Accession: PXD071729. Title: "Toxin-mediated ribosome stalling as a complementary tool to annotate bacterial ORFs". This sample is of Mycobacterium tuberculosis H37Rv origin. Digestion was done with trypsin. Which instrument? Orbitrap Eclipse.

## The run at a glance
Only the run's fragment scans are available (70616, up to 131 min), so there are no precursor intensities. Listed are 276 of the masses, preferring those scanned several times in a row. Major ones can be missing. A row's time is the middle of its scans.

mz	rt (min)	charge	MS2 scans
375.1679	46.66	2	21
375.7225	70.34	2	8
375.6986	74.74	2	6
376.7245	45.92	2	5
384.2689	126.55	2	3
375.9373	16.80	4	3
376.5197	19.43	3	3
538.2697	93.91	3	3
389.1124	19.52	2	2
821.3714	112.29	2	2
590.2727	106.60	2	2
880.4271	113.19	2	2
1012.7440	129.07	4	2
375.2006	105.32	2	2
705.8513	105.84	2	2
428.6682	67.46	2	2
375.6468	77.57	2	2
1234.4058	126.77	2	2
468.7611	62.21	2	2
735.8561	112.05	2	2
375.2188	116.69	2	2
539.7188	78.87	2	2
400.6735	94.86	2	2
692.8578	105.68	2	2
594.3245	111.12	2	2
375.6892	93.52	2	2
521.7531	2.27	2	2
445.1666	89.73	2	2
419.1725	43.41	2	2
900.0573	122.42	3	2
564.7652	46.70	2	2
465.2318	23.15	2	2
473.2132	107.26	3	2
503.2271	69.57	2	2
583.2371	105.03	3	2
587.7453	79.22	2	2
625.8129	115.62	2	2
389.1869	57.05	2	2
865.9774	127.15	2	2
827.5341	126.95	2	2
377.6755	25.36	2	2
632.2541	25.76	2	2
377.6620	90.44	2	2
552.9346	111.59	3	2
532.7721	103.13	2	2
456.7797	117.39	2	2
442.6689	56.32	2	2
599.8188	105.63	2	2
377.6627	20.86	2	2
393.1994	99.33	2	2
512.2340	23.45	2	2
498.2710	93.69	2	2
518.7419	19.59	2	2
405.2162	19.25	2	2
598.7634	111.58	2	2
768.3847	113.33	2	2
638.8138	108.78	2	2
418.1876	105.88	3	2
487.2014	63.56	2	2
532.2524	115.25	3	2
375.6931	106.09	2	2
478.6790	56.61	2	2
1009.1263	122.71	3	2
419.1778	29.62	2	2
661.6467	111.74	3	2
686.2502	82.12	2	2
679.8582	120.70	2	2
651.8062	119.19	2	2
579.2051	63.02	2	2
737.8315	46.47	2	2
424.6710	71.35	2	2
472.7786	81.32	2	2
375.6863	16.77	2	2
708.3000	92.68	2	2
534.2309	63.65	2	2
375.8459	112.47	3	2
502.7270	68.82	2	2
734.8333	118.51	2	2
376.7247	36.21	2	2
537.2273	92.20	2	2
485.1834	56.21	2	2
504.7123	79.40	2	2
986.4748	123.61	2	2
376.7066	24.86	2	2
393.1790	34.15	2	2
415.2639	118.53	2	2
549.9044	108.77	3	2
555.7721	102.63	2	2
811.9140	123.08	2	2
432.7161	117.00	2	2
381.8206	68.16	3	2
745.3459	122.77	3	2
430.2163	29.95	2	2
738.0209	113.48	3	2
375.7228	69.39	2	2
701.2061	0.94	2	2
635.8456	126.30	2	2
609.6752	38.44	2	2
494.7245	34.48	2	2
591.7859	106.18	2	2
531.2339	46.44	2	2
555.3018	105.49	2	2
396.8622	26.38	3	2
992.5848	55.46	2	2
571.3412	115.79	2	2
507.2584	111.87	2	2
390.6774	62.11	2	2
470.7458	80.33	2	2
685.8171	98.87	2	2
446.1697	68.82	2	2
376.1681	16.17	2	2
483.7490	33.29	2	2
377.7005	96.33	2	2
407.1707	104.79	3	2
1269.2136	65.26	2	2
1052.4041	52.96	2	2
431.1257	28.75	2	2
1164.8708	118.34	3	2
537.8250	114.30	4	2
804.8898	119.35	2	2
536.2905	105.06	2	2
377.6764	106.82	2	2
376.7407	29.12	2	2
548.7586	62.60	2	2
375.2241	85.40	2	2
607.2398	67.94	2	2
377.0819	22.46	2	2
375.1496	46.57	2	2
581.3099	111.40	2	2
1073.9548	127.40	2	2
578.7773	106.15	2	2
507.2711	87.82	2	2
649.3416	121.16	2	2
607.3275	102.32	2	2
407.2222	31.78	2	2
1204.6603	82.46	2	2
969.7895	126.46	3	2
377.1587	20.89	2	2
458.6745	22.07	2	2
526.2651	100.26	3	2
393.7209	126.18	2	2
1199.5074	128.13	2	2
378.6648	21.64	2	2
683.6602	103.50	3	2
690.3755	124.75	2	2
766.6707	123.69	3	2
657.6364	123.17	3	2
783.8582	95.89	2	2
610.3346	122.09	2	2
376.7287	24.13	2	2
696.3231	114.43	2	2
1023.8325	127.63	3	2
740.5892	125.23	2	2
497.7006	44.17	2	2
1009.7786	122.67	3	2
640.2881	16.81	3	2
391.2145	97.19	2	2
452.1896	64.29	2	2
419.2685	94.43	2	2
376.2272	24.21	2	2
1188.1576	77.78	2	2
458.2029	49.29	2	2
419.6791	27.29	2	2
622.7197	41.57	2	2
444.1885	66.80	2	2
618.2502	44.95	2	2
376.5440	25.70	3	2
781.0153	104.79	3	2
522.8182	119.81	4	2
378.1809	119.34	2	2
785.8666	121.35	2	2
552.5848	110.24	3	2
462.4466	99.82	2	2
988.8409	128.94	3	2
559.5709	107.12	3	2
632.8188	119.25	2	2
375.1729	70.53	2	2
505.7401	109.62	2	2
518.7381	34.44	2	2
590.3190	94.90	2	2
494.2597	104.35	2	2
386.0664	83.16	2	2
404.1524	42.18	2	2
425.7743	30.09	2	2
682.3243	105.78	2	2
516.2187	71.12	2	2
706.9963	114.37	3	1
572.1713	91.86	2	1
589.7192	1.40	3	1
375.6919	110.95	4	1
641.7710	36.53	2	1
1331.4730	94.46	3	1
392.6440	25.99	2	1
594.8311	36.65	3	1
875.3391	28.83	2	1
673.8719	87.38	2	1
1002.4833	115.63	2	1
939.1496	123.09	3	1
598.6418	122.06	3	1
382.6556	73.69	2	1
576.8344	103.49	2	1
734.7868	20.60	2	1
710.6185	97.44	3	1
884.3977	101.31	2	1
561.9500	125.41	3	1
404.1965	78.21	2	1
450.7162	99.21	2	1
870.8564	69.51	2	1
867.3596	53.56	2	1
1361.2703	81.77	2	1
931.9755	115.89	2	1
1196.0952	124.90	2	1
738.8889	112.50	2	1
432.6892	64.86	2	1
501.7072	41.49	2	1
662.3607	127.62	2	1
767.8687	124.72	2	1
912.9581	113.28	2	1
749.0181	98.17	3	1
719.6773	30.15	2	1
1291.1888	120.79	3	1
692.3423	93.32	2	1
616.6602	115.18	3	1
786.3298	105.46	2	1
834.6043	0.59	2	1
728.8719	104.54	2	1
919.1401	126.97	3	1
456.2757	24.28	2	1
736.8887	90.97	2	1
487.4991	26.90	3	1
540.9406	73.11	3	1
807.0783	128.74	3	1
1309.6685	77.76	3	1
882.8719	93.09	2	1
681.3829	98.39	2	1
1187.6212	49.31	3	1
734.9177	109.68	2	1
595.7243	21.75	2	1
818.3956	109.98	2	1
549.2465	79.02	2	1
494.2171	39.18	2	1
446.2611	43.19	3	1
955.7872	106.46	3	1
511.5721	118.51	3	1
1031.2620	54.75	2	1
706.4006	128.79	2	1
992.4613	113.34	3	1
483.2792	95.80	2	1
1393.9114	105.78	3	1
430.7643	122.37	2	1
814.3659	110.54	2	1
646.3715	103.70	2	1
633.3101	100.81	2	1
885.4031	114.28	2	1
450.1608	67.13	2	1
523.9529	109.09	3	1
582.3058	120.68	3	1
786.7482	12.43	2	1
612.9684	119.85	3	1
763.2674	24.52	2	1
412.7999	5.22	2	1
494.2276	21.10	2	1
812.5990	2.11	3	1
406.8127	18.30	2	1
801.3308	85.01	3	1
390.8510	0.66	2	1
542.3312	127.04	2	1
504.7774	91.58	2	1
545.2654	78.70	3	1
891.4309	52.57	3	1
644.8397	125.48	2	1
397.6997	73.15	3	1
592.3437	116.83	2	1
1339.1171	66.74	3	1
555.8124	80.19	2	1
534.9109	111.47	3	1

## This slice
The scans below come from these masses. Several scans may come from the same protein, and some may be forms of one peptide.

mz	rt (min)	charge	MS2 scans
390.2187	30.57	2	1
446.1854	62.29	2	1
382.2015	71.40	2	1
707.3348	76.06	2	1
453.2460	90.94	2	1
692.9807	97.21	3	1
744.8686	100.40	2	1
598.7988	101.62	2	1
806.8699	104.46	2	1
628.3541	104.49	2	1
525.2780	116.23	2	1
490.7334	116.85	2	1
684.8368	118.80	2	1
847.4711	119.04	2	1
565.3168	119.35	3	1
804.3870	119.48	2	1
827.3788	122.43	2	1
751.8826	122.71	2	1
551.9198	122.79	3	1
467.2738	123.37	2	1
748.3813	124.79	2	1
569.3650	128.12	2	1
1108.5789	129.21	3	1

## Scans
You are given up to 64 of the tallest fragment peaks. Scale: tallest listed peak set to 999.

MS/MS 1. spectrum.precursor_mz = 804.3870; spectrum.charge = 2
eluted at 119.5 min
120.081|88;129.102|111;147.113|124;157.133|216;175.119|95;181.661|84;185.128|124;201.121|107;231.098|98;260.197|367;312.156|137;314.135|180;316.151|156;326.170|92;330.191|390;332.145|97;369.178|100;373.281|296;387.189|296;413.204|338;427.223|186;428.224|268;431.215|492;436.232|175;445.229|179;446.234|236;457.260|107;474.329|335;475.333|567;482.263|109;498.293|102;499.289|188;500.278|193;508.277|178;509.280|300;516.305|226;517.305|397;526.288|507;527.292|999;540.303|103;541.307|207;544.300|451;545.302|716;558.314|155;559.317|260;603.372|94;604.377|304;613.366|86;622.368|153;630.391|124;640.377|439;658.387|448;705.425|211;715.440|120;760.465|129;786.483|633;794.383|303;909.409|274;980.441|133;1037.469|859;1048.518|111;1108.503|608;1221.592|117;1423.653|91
Putative IDs:
- ALSDLAGADSGVDFNR | confident
Peak annotations: immonium F 120.081, a(2) 157.133, y(1) 175.119, b(2) 185.128, internal LSD 316.151, b(4)-18 369.178, b(4) 387.189, y(3) 436.232, b(5)-18 482.263, b(5) 500.278, y(7) 794.383, y(8) 909.409, y(9) 980.441, y(10) 1037.469, y(11) 1108.503, y(12) 1221.592, y(14) 1423.653

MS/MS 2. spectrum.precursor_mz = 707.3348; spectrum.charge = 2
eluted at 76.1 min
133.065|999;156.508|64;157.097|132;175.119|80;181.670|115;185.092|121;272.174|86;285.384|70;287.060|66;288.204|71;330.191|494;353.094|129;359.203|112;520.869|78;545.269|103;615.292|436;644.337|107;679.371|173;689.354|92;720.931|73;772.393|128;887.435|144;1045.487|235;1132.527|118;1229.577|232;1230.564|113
Putative IDs:
- PSPSSADQVADSPR | confident
Peak annotations: a(2) 157.097, y(1) 175.119, b(2) 185.092, y(2) 272.174, y(3) 359.203, y(5) 545.269, y(12)^2 615.292, y(6) 644.337, y(7) 772.393, y(10) 1045.487, y(11) 1132.527, y(12) 1229.577

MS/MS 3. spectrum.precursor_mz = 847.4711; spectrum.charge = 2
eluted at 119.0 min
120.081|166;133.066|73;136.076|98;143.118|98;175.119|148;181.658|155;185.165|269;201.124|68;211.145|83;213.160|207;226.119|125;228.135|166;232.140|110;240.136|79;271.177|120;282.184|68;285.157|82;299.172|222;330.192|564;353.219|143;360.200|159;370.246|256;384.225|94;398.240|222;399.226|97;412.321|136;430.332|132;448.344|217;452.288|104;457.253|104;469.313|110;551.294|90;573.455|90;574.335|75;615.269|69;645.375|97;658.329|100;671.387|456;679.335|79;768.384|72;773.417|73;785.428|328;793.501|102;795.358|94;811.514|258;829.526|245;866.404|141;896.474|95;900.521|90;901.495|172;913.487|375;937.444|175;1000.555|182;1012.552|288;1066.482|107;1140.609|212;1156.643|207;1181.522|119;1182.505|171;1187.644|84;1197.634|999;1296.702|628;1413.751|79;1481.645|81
Putative IDs:
- GLGAVVGQVQNPTIQGR | confident
Peak annotations: a(2) 143.118, y(1) 175.119, b(3) 228.135, y(2) 232.140, a(4) 271.177, internal VGQ 285.157, b(4) 299.172, y(3) 360.200, a(5) 370.246, internal VVGQ 384.225, b(5) 398.240, y(5) 574.335, y(6) 671.387, y(7) 785.428, y(8) 913.487, y(9) 1012.552, y(10) 1140.609, y(11) 1197.634, y(12) 1296.702
Likely also present: LVADLDEAAEDNYVR/2 at m/z 846.91, with b(2) 213.160, b(4) 399.226, y(4) 551.294, y(7) 866.404, y(8) 937.444, y(9) 1066.482

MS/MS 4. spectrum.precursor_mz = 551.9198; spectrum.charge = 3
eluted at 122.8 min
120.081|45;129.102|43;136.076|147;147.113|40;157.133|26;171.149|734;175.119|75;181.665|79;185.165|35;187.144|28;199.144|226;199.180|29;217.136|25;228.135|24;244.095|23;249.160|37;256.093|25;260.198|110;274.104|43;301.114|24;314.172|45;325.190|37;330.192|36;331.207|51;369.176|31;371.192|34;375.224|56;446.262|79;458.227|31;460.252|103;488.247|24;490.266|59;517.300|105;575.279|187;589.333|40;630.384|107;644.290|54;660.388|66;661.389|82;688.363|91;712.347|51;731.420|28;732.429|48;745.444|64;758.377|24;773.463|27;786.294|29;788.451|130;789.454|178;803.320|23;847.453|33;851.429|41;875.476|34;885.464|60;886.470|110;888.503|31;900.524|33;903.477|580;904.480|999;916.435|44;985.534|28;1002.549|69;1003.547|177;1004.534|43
Putative IDs:
- MIDNAEEYLDEGVR | fairly confident
Peak annotations: immonium Y 136.076, y(1) 175.119, a(2) 217.136, y(3) 331.207, y(4) 460.252, y(5) 575.279, y(6) 688.363, b(7)-17 786.294, b(7) 803.320, y(7) 851.429
Likely also present: VVDGTLAADLK/2 at m/z 551.31, with y(1) 147.113, b(2) 199.144, y(2) 260.198, b(3) 314.172, b(4) 371.192, y(3) 375.224, y(4) 446.262, y(5) 517.300, y(6) 630.384, y(8) 788.451, y(9) 903.477, y(10) 1002.549

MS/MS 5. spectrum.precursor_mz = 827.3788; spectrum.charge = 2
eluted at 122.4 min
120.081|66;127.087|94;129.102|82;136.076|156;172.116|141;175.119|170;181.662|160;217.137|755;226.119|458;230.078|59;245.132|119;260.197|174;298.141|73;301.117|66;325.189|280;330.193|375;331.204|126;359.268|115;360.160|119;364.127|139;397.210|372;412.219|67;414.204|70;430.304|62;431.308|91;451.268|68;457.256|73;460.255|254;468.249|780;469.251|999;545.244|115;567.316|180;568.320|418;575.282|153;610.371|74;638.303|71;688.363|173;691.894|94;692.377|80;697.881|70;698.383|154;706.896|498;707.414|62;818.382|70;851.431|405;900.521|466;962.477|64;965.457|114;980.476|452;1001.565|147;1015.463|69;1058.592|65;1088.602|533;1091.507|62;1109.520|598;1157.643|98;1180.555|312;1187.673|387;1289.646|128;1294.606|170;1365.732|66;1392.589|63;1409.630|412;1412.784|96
The same neutral mass as scan 4, at another charge and at about the same time. Recurring here: scan 4's y(1), y(4), y(5), y(6) and y(7).
Putative IDs:
- MIDNAEEYLDEGVR | confident
Peak annotations: immonium Y 136.076, y(1) 175.119, a(2) 217.137, b(2) 245.132, internal DNA 301.117, b(3) 360.160, y(4) 460.255, b(5) 545.244, y(5) 575.282, y(6) 688.363, p-18^2 818.382, y(7) 851.431, y(8)-18 962.477, y(8) 980.476, y(9)-18 1091.507, y(9) 1109.520, y(10) 1180.555, y(11) 1294.606, y(12)-17 1392.589, y(12) 1409.630

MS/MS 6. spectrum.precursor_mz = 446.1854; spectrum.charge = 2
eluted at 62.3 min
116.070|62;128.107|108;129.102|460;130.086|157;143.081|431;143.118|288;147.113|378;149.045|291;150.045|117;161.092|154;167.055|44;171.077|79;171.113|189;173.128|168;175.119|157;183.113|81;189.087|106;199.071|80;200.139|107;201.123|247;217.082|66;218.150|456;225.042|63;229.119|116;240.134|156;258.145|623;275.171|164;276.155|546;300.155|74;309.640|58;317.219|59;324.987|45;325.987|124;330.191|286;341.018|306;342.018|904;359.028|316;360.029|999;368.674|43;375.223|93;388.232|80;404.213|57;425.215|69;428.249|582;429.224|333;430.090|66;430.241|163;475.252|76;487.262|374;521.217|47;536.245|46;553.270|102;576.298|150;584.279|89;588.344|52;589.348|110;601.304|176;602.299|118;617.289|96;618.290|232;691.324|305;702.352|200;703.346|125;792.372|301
Putative IDs:
- ESGPDC[Carbamidomethyl]AR | fairly confident
Peak annotations: y(1) 175.119, a(2) 189.087, b(2)-18 199.071, b(2) 217.082, y(5)^2 309.640, y(4) 521.217

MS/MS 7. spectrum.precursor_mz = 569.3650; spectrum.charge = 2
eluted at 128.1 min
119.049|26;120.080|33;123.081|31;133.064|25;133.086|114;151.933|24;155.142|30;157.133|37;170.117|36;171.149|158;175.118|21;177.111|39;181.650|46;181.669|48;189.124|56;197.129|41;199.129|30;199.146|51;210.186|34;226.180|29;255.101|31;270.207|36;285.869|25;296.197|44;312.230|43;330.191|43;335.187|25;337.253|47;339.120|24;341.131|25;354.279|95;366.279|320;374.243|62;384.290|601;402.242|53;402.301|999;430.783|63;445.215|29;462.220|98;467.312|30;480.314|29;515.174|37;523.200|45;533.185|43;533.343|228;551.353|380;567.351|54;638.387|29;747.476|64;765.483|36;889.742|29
Putative IDs:
- VVIAPVVSLAVA | fairly confident
Peak annotations: a(2) 171.149, y(2) 189.124, b(2) 199.146, b(3) 312.230, b(5) 480.314, b(8)-18 747.476, b(8) 765.483

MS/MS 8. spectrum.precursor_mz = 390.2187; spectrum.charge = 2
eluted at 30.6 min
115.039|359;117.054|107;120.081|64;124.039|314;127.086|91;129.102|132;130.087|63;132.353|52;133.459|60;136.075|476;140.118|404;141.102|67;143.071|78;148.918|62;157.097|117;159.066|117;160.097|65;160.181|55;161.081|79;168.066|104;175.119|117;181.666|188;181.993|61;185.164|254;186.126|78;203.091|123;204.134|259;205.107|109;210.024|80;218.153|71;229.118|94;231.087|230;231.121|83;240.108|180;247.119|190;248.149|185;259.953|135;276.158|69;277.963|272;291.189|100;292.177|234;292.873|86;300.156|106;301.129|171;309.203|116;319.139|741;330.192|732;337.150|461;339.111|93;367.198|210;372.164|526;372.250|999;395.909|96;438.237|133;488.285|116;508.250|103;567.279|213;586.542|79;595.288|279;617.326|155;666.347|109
Putative IDs:
- IVEAYGK | fairly confident
Peak annotations: y(1)-18 129.102, y(1)-17 130.087, immonium Y 136.075, a(2) 185.164, y(2) 204.134, y(3) 367.198, y(4) 438.237, y(5) 567.279, y(6) 666.347

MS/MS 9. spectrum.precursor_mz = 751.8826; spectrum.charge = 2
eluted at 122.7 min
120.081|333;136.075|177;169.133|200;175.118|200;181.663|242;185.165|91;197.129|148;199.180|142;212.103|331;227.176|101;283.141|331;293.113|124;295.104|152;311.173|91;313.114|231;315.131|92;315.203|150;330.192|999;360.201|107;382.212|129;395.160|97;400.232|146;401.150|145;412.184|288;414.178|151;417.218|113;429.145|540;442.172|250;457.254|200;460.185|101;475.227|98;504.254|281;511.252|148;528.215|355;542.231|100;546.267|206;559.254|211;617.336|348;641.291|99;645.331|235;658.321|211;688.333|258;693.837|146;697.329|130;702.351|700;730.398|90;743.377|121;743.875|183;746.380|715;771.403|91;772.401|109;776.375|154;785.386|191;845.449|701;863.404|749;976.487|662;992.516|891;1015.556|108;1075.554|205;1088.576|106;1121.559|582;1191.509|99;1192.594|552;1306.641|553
Putative IDs:
- VPNAEFVELSNAGR | confident
Peak annotations: immonium F 120.081, a(2) 169.133, y(1) 175.118, b(2) 197.129, internal PN 212.103, internal PNA 283.141, b(3) 311.173, internal NAE 315.131, b(4) 382.212, internal PNAE 412.184, y(4) 417.218, y(5) 504.254, b(5) 511.252, internal PNAEF 559.254, y(6) 617.336, b(6)-17 641.291, b(6) 658.321, y(13)-17^2 693.837, y(13)^2 702.351, p-17^2 743.377, p-17^2+i 743.875, y(7) 746.380, y(8) 845.449, y(9) 992.516, y(10) 1121.559, y(11) 1192.594, y(12) 1306.641

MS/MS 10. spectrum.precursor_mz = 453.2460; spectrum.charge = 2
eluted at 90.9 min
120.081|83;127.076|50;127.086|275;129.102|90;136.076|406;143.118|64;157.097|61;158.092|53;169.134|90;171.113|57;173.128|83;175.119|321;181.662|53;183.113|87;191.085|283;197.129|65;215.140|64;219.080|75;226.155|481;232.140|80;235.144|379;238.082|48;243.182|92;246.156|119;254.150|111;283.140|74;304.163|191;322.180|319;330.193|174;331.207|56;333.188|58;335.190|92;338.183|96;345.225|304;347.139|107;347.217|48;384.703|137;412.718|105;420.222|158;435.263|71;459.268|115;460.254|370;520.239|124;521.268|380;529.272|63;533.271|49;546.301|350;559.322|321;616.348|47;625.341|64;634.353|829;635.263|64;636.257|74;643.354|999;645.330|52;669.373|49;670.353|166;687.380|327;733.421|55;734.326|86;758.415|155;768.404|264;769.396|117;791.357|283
Putative IDs:
- VYPSQVGR | confident
Peak annotations: immonium Y 136.076, y(1)-17 158.092, y(1) 175.119, y(2) 232.140, a(2) 235.144, y(6)^2 322.180, y(3) 331.207, y(4) 459.268, y(5)-17 529.272, y(5) 546.301, y(6)-18 625.341, y(6) 643.354
Likely also present: M[Oxidation]AQVDVAR/2 at m/z 453.23, with b(2) 219.080, y(2) 246.156, y(3) 345.225, b(3) 347.139, y(4) 460.254, y(5) 559.322, y(6) 687.380, y(7) 758.415

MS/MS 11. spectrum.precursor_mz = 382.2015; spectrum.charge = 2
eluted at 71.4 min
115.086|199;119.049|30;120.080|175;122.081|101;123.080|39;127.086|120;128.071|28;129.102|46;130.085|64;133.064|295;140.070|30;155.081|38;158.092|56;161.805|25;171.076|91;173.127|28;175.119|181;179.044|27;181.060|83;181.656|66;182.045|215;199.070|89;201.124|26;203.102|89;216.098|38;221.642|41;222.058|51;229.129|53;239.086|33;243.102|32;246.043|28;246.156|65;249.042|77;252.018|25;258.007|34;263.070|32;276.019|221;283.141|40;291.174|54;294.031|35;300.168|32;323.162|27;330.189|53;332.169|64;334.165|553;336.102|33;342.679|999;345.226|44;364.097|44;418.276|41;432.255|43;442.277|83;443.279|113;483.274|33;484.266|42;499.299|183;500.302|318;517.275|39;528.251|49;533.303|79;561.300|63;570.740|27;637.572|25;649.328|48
Putative IDs:
- TTESVAR | fairly confident
Peak annotations: y(1)-17 158.092, y(1) 175.119, b(2) 203.102, y(2)-17 229.129, y(2) 246.156, y(6)-17^2 323.162, y(3) 345.226, y(4) 432.255, y(5) 561.300

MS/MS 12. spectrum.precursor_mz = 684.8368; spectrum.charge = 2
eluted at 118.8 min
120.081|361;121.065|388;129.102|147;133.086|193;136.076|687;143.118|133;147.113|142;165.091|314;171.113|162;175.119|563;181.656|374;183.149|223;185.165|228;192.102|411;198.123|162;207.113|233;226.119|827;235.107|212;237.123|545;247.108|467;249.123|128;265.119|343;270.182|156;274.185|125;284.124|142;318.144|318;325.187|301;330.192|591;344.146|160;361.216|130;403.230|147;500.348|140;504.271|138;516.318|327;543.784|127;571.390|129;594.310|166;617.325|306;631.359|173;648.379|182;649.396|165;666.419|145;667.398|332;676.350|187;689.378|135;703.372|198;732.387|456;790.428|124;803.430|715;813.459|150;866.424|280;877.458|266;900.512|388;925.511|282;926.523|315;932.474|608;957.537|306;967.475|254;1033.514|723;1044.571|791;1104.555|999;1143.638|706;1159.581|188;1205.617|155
Putative IDs:
- YTATEATDILDR | confident
Peak annotations: immonium Y 136.076, y(1) 175.119, a(2) 237.123, b(2)-18 247.108, b(2) 265.119, b(3)-18 318.144, y(3) 403.230, y(4) 516.318, y(10)-18^2 543.784, y(11)-18^2 594.310, y(6) 732.387, y(7) 803.430, y(8) 932.474, y(9) 1033.514, y(10) 1104.555, y(11) 1205.617

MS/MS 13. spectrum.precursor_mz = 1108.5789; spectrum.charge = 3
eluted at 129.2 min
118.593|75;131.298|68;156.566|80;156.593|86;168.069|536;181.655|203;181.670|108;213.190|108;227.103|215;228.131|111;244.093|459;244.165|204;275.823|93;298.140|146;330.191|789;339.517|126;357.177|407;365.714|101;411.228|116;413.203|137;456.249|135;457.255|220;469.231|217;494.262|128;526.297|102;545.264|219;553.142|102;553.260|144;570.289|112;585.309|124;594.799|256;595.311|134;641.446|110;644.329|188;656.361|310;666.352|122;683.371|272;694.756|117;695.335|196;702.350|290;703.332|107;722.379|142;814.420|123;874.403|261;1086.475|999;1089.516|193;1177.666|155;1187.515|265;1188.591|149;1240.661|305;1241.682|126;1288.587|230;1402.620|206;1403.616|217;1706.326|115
Putative IDs:
- APEPAASAPPEAVVEVPELEVPAM[Oxidation]GVLPTVDPK at M+1 | tentative
Peak annotations: y(2) 244.165, b(3) 298.140, y(6) 656.361, b(8) 695.335, b(12) 1089.516, b(13) 1188.591, y(12) 1240.661

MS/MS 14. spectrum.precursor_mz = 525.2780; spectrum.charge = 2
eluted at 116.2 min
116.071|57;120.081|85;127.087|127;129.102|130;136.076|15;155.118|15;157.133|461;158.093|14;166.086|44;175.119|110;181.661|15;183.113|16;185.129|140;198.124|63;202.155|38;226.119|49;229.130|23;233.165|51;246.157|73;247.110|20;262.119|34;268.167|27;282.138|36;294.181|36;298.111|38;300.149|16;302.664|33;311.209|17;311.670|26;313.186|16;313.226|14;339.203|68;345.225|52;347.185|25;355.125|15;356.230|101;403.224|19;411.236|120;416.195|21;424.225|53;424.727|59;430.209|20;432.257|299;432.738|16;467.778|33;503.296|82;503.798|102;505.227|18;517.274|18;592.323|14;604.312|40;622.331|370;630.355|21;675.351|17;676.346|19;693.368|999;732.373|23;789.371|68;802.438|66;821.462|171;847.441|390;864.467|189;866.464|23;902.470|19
Putative IDs: unknown

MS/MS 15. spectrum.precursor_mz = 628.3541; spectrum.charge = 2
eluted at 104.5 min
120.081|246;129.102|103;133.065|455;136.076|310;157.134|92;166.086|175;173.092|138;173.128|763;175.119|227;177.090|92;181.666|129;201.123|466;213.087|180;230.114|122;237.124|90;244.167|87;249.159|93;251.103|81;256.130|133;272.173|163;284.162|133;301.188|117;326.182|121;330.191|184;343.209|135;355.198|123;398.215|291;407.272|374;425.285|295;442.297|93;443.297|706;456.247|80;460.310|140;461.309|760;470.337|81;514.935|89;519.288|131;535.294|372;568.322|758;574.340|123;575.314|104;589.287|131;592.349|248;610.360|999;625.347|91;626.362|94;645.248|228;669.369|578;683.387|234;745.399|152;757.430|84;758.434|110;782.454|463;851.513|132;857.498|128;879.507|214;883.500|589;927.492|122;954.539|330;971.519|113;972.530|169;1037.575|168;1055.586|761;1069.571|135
Putative IDs:
- TVTATLTPQPAR | confident
Peak annotations: a(2) 173.128, y(1) 175.119, b(2) 201.123, b(3)-18 284.162, y(3)-17 326.182, y(3) 343.209, b(4)-18 355.198, b(5)-18 456.247, y(10)-18^2 519.288, y(5) 568.322, y(6) 669.369, y(7) 782.454, y(8) 883.500, y(9) 954.539, y(10)-18 1037.575, y(10) 1055.586

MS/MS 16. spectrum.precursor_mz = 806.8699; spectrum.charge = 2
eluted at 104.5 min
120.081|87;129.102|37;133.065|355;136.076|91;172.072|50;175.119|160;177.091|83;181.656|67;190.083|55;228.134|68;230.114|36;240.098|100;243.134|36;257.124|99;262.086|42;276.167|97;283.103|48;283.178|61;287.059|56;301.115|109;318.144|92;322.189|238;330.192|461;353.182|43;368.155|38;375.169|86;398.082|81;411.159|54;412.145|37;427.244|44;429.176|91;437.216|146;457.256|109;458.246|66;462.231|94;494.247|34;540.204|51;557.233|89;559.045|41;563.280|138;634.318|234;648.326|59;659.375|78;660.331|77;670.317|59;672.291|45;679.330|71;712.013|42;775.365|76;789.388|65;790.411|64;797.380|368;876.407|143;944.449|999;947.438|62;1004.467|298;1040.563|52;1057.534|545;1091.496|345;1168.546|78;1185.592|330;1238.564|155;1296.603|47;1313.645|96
Putative IDs:
- LGGM[Oxidation]FSGATDEQVER | confident
Peak annotations: immonium F 120.081, y(1) 175.119, b(3) 228.134, b(4) 375.169, y(5) 660.331, y(6) 775.365, y(7) 876.407, y(8) 947.438, y(9) 1004.467, y(10) 1091.496, y(11) 1238.564
Likely also present: DGQQQIFYATGETR/2 at m/z 807.38, with y(2) 276.167, b(3) 301.115, b(4) 429.176, y(4) 462.231, b(5) 557.233, y(5) 563.280, y(6) 634.318, b(6) 670.317, y(7) 797.380, y(8) 944.449, y(9) 1057.534, y(10) 1185.592, y(11) 1313.645

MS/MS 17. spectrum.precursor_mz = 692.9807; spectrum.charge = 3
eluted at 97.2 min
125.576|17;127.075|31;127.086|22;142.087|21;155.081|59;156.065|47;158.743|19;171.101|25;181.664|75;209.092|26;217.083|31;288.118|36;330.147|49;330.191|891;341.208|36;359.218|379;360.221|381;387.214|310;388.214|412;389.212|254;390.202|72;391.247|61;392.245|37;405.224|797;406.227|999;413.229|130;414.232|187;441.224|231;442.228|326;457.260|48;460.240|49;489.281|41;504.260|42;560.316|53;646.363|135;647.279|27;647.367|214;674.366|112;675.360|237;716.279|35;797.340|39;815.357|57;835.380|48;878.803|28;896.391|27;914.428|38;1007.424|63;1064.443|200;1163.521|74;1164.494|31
Putative IDs:
- TDAAADGGGVVVGGDC[Carbamidomethyl]DASNLR | fairly confident
Peak annotations: b(2) 217.083, b(3) 288.118, y(4) 489.281, y(5) 560.316, b(9) 716.279, b(10)-18 797.340, b(10) 815.357, y(7) 835.380, b(11) 914.428, y(9) 1007.424, y(10) 1064.443, y(11) 1163.521

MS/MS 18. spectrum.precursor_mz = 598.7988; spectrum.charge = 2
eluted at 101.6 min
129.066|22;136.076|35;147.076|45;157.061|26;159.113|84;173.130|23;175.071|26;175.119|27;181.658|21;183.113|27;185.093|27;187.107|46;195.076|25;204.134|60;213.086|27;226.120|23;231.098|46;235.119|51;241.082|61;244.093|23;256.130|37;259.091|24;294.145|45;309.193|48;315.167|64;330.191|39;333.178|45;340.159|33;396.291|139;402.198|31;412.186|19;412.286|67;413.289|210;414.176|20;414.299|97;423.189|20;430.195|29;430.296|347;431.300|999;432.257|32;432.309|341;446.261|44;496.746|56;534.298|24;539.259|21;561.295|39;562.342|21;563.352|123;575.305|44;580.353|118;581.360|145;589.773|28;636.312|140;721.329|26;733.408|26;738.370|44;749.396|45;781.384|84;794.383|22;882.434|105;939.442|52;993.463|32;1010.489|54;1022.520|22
Putative IDs:
- SSSSVIPHSPAAG | fairly confident
Peak annotations: y(2)-18 129.066, y(2) 147.076, b(2)-18 157.061, b(2) 175.071, b(3)-18 244.093, y(4) 315.167, y(5) 402.198, b(5)-18 430.195, y(6) 539.259, b(6) 561.295, y(7) 636.312, y(8) 749.396, b(9) 882.434, y(11) 1022.520

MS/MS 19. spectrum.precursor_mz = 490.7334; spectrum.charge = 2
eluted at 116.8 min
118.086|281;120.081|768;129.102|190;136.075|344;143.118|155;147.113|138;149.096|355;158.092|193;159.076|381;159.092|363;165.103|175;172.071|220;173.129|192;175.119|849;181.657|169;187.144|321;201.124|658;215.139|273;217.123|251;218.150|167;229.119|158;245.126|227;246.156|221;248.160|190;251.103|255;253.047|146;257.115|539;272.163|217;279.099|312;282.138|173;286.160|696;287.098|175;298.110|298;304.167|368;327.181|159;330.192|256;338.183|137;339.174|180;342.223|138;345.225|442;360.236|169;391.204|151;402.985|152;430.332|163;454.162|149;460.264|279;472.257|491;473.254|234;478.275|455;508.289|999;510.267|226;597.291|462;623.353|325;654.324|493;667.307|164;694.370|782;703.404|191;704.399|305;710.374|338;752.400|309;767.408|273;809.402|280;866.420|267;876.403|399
Putative IDs:
- NGDWYVAR | confident
Peak annotations: immonium Y 136.075, y(1)-17 158.092, immonium W 159.092, b(2) 172.071, y(1) 175.119, y(2) 246.156, b(3) 287.098, y(5)-17^2 339.174, y(3) 345.225, y(4) 508.289, y(5) 694.370, y(6) 809.402, y(7) 866.420

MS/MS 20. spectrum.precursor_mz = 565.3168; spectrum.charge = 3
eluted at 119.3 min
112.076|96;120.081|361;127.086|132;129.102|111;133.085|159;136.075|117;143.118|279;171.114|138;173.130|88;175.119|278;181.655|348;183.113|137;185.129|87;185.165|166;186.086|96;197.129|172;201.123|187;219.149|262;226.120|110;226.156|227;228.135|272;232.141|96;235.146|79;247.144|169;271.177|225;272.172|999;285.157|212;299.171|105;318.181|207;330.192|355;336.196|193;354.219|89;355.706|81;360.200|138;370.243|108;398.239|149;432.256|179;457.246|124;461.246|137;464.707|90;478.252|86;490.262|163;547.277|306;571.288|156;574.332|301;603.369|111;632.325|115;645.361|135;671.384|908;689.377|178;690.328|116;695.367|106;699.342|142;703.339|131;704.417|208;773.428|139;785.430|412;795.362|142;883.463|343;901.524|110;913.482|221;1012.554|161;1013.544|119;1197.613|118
The same neutral mass as scan 3, in a different charge state and at about the same time. Shared peaks include that scan's y(1), y(2), y(3), y(5), y(6), y(7), y(8) and y(9).
Putative IDs:
- GLGAVVGQVQNPTIQGR | confident
Peak annotations: a(2) 143.118, b(2) 171.114, y(1) 175.119, b(3) 228.135, y(2) 232.141, a(4) 271.177, internal VGQ 285.157, b(4) 299.171, y(6)^2 336.196, y(3) 360.200, a(5) 370.243, b(5) 398.239, y(8)^2 457.246, y(5) 574.332, y(6) 671.384, y(13)-18^2 689.377, y(7) 785.430, y(8) 913.482, y(9) 1012.554
Likely also present: FVALQSPDPR/2 at m/z 565.30, with b(2) 247.144, y(2) 272.172, b(3) 318.181, y(5) 571.288, y(6) 699.342, y(8) 883.463

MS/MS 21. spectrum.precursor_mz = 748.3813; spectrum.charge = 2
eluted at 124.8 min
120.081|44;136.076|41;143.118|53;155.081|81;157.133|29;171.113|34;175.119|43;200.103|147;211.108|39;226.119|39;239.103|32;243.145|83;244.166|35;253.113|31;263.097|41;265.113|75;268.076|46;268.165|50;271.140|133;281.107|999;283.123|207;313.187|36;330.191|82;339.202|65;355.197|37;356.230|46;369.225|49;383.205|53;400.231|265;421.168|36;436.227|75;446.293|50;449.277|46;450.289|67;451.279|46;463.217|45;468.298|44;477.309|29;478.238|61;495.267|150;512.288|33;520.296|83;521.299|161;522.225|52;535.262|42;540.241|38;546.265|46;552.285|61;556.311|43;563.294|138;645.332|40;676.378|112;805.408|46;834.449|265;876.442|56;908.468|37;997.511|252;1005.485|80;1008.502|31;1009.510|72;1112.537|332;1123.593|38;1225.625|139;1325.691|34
Putative IDs:
- AGAALDYSALYPAGR | confident
Peak annotations: immonium Y 136.076, y(1) 175.119, b(3) 200.103, internal PAG 226.119, a(4) 243.145, b(4) 271.140, internal GAAL 313.187, y(4)-17 383.205, y(4) 400.231, internal ALDY 463.217, y(5)-17 546.265, y(5) 563.294, y(6) 676.378, y(8) 834.449, y(9) 997.511, y(10) 1112.537, y(11) 1225.625

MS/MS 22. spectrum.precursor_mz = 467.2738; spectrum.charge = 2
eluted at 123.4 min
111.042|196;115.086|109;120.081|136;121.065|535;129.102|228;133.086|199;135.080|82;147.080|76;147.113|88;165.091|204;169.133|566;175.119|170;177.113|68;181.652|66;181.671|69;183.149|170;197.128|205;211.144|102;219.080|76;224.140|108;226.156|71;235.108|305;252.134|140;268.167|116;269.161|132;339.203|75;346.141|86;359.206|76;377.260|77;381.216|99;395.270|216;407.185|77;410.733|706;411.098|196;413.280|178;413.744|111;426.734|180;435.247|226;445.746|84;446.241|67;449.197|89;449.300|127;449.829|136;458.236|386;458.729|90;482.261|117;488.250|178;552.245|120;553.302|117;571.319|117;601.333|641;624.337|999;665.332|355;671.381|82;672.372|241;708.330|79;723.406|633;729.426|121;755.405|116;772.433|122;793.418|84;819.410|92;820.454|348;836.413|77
Putative IDs:
- IPVAATSFK | confident
Peak annotations: immonium F 120.081, y(1)-18 129.102, y(1) 147.113, a(2) 183.149, b(2) 211.144, internal PVA 268.167, internal PVAA 339.203, y(3) 381.216, y(8)^2 410.733, y(4) 482.261, y(5) 553.302, y(6) 624.337, y(7) 723.406, y(8) 820.454

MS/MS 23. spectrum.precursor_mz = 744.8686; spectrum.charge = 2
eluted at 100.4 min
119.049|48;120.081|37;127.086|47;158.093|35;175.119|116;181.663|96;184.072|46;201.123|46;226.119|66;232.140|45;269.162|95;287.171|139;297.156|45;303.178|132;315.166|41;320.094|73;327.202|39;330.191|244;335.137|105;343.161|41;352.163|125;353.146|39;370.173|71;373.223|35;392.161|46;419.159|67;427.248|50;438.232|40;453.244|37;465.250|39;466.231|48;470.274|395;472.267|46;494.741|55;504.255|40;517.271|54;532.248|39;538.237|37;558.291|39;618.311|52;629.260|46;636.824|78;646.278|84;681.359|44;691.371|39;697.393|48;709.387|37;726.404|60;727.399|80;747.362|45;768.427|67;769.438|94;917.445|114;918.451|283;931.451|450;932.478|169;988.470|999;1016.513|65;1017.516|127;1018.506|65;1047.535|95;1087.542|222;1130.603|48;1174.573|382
Putative IDs:
- GSGISVGPSETVDAGR | confident
Peak annotations: y(1)-17 158.093, y(1) 175.119, b(3)-18 184.072, internal IS 201.123, y(2) 232.140, a(4) 287.171, b(4)-18 297.156, y(3) 303.178, b(4) 315.166, internal VDAG 343.161, y(9)^2 466.231, y(10)^2 494.741, y(5) 517.271, b(7) 558.291, y(7) 747.362, y(9) 931.451, y(10) 988.470, y(11) 1087.542, y(12) 1174.573

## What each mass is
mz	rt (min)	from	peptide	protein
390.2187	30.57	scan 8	IVEAYGK	VWA domain-containing protein (P71923)
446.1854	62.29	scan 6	ESGPDC[Carbamidomethyl]AR	grcC1
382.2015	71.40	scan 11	TTESVAR	Aldehyde dehydrogenase (P96824)
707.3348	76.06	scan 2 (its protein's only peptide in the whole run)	PSPSSADQVADSPR	Conserved protein (O05856) (rests on one peptide)
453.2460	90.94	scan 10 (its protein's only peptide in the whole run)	VYPSQVGR	Rv0477 (rests on one peptide)
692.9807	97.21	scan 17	TDAAADGGGVVVGGDC[Carbamidomethyl]DASNLR	Aldehyde dehydrogenase (P96824)
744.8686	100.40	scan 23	GSGISVGPSETVDAGR	VWA domain-containing protein (P71923)
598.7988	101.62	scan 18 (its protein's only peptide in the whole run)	SSSSVIPHSPAAG	Uncharacterized protein (P95244) (rests on one peptide)
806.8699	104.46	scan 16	LGGM[Oxidation]FSGATDEQVER	grcC1
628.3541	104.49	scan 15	TVTATLTPQPAR	mmcO
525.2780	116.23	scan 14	unassigned	-
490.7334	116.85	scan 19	NGDWYVAR	mas
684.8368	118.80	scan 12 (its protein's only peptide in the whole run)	YTATEATDILDR	fadD3 (rests on one peptide)
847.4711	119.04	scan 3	GLGAVVGQVQNPTIQGR	lprF
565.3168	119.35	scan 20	GLGAVVGQVQNPTIQGR	lprF
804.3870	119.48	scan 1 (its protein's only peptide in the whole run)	ALSDLAGADSGVDFNR	mtnN (rests on one peptide)
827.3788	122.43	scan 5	MIDNAEEYLDEGVR	raaS
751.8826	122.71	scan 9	VPNAEFVELSNAGR	bpoB
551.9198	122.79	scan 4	MIDNAEEYLDEGVR	raaS
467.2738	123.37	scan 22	IPVAATSFK	mmcO
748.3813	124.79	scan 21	AGAALDYSALYPAGR	mas
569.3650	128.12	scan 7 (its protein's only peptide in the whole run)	VVIAPVVSLAVA	clgR (rests on one peptide)
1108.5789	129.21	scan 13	APEPAASAPPEAVVEVPELEVPAM[Oxidation]GVLPTVDPK at M+1 (uncertain)	PPE52, if the peptide is right

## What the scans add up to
- Scans 6 and 16: 2 peptides of Nonaprenyl diphosphate synthase (grcC1, O06428). These scans cover residues 193-207 and 258-265 of its 335 residues.
- Scans 8 and 23: 2 peptides of VWA domain-containing protein (Rv2425c, P71923). These scans cover residues 30-45 and 142-148 of its 480 residues.
- Scans 11 and 17: 2 peptides of Aldehyde dehydrogenase (Rv0147, P96824). These scans cover residues 18-24 and 343-364 of its 506 residues.
- Scans 15 and 22: 2 peptides of Multicopper oxidase MmcO (mmcO, I6WZK7). These scans cover residues 64-75 and 256-264 of its 504 residues.
- Scans 19 and 21: 2 peptides of Probable multifunctional mycocerosic acid synthase membrane-associated Mas (mas, I6Y231). These scans cover residues 848-862 and 1391-1398 of its 2111 residues.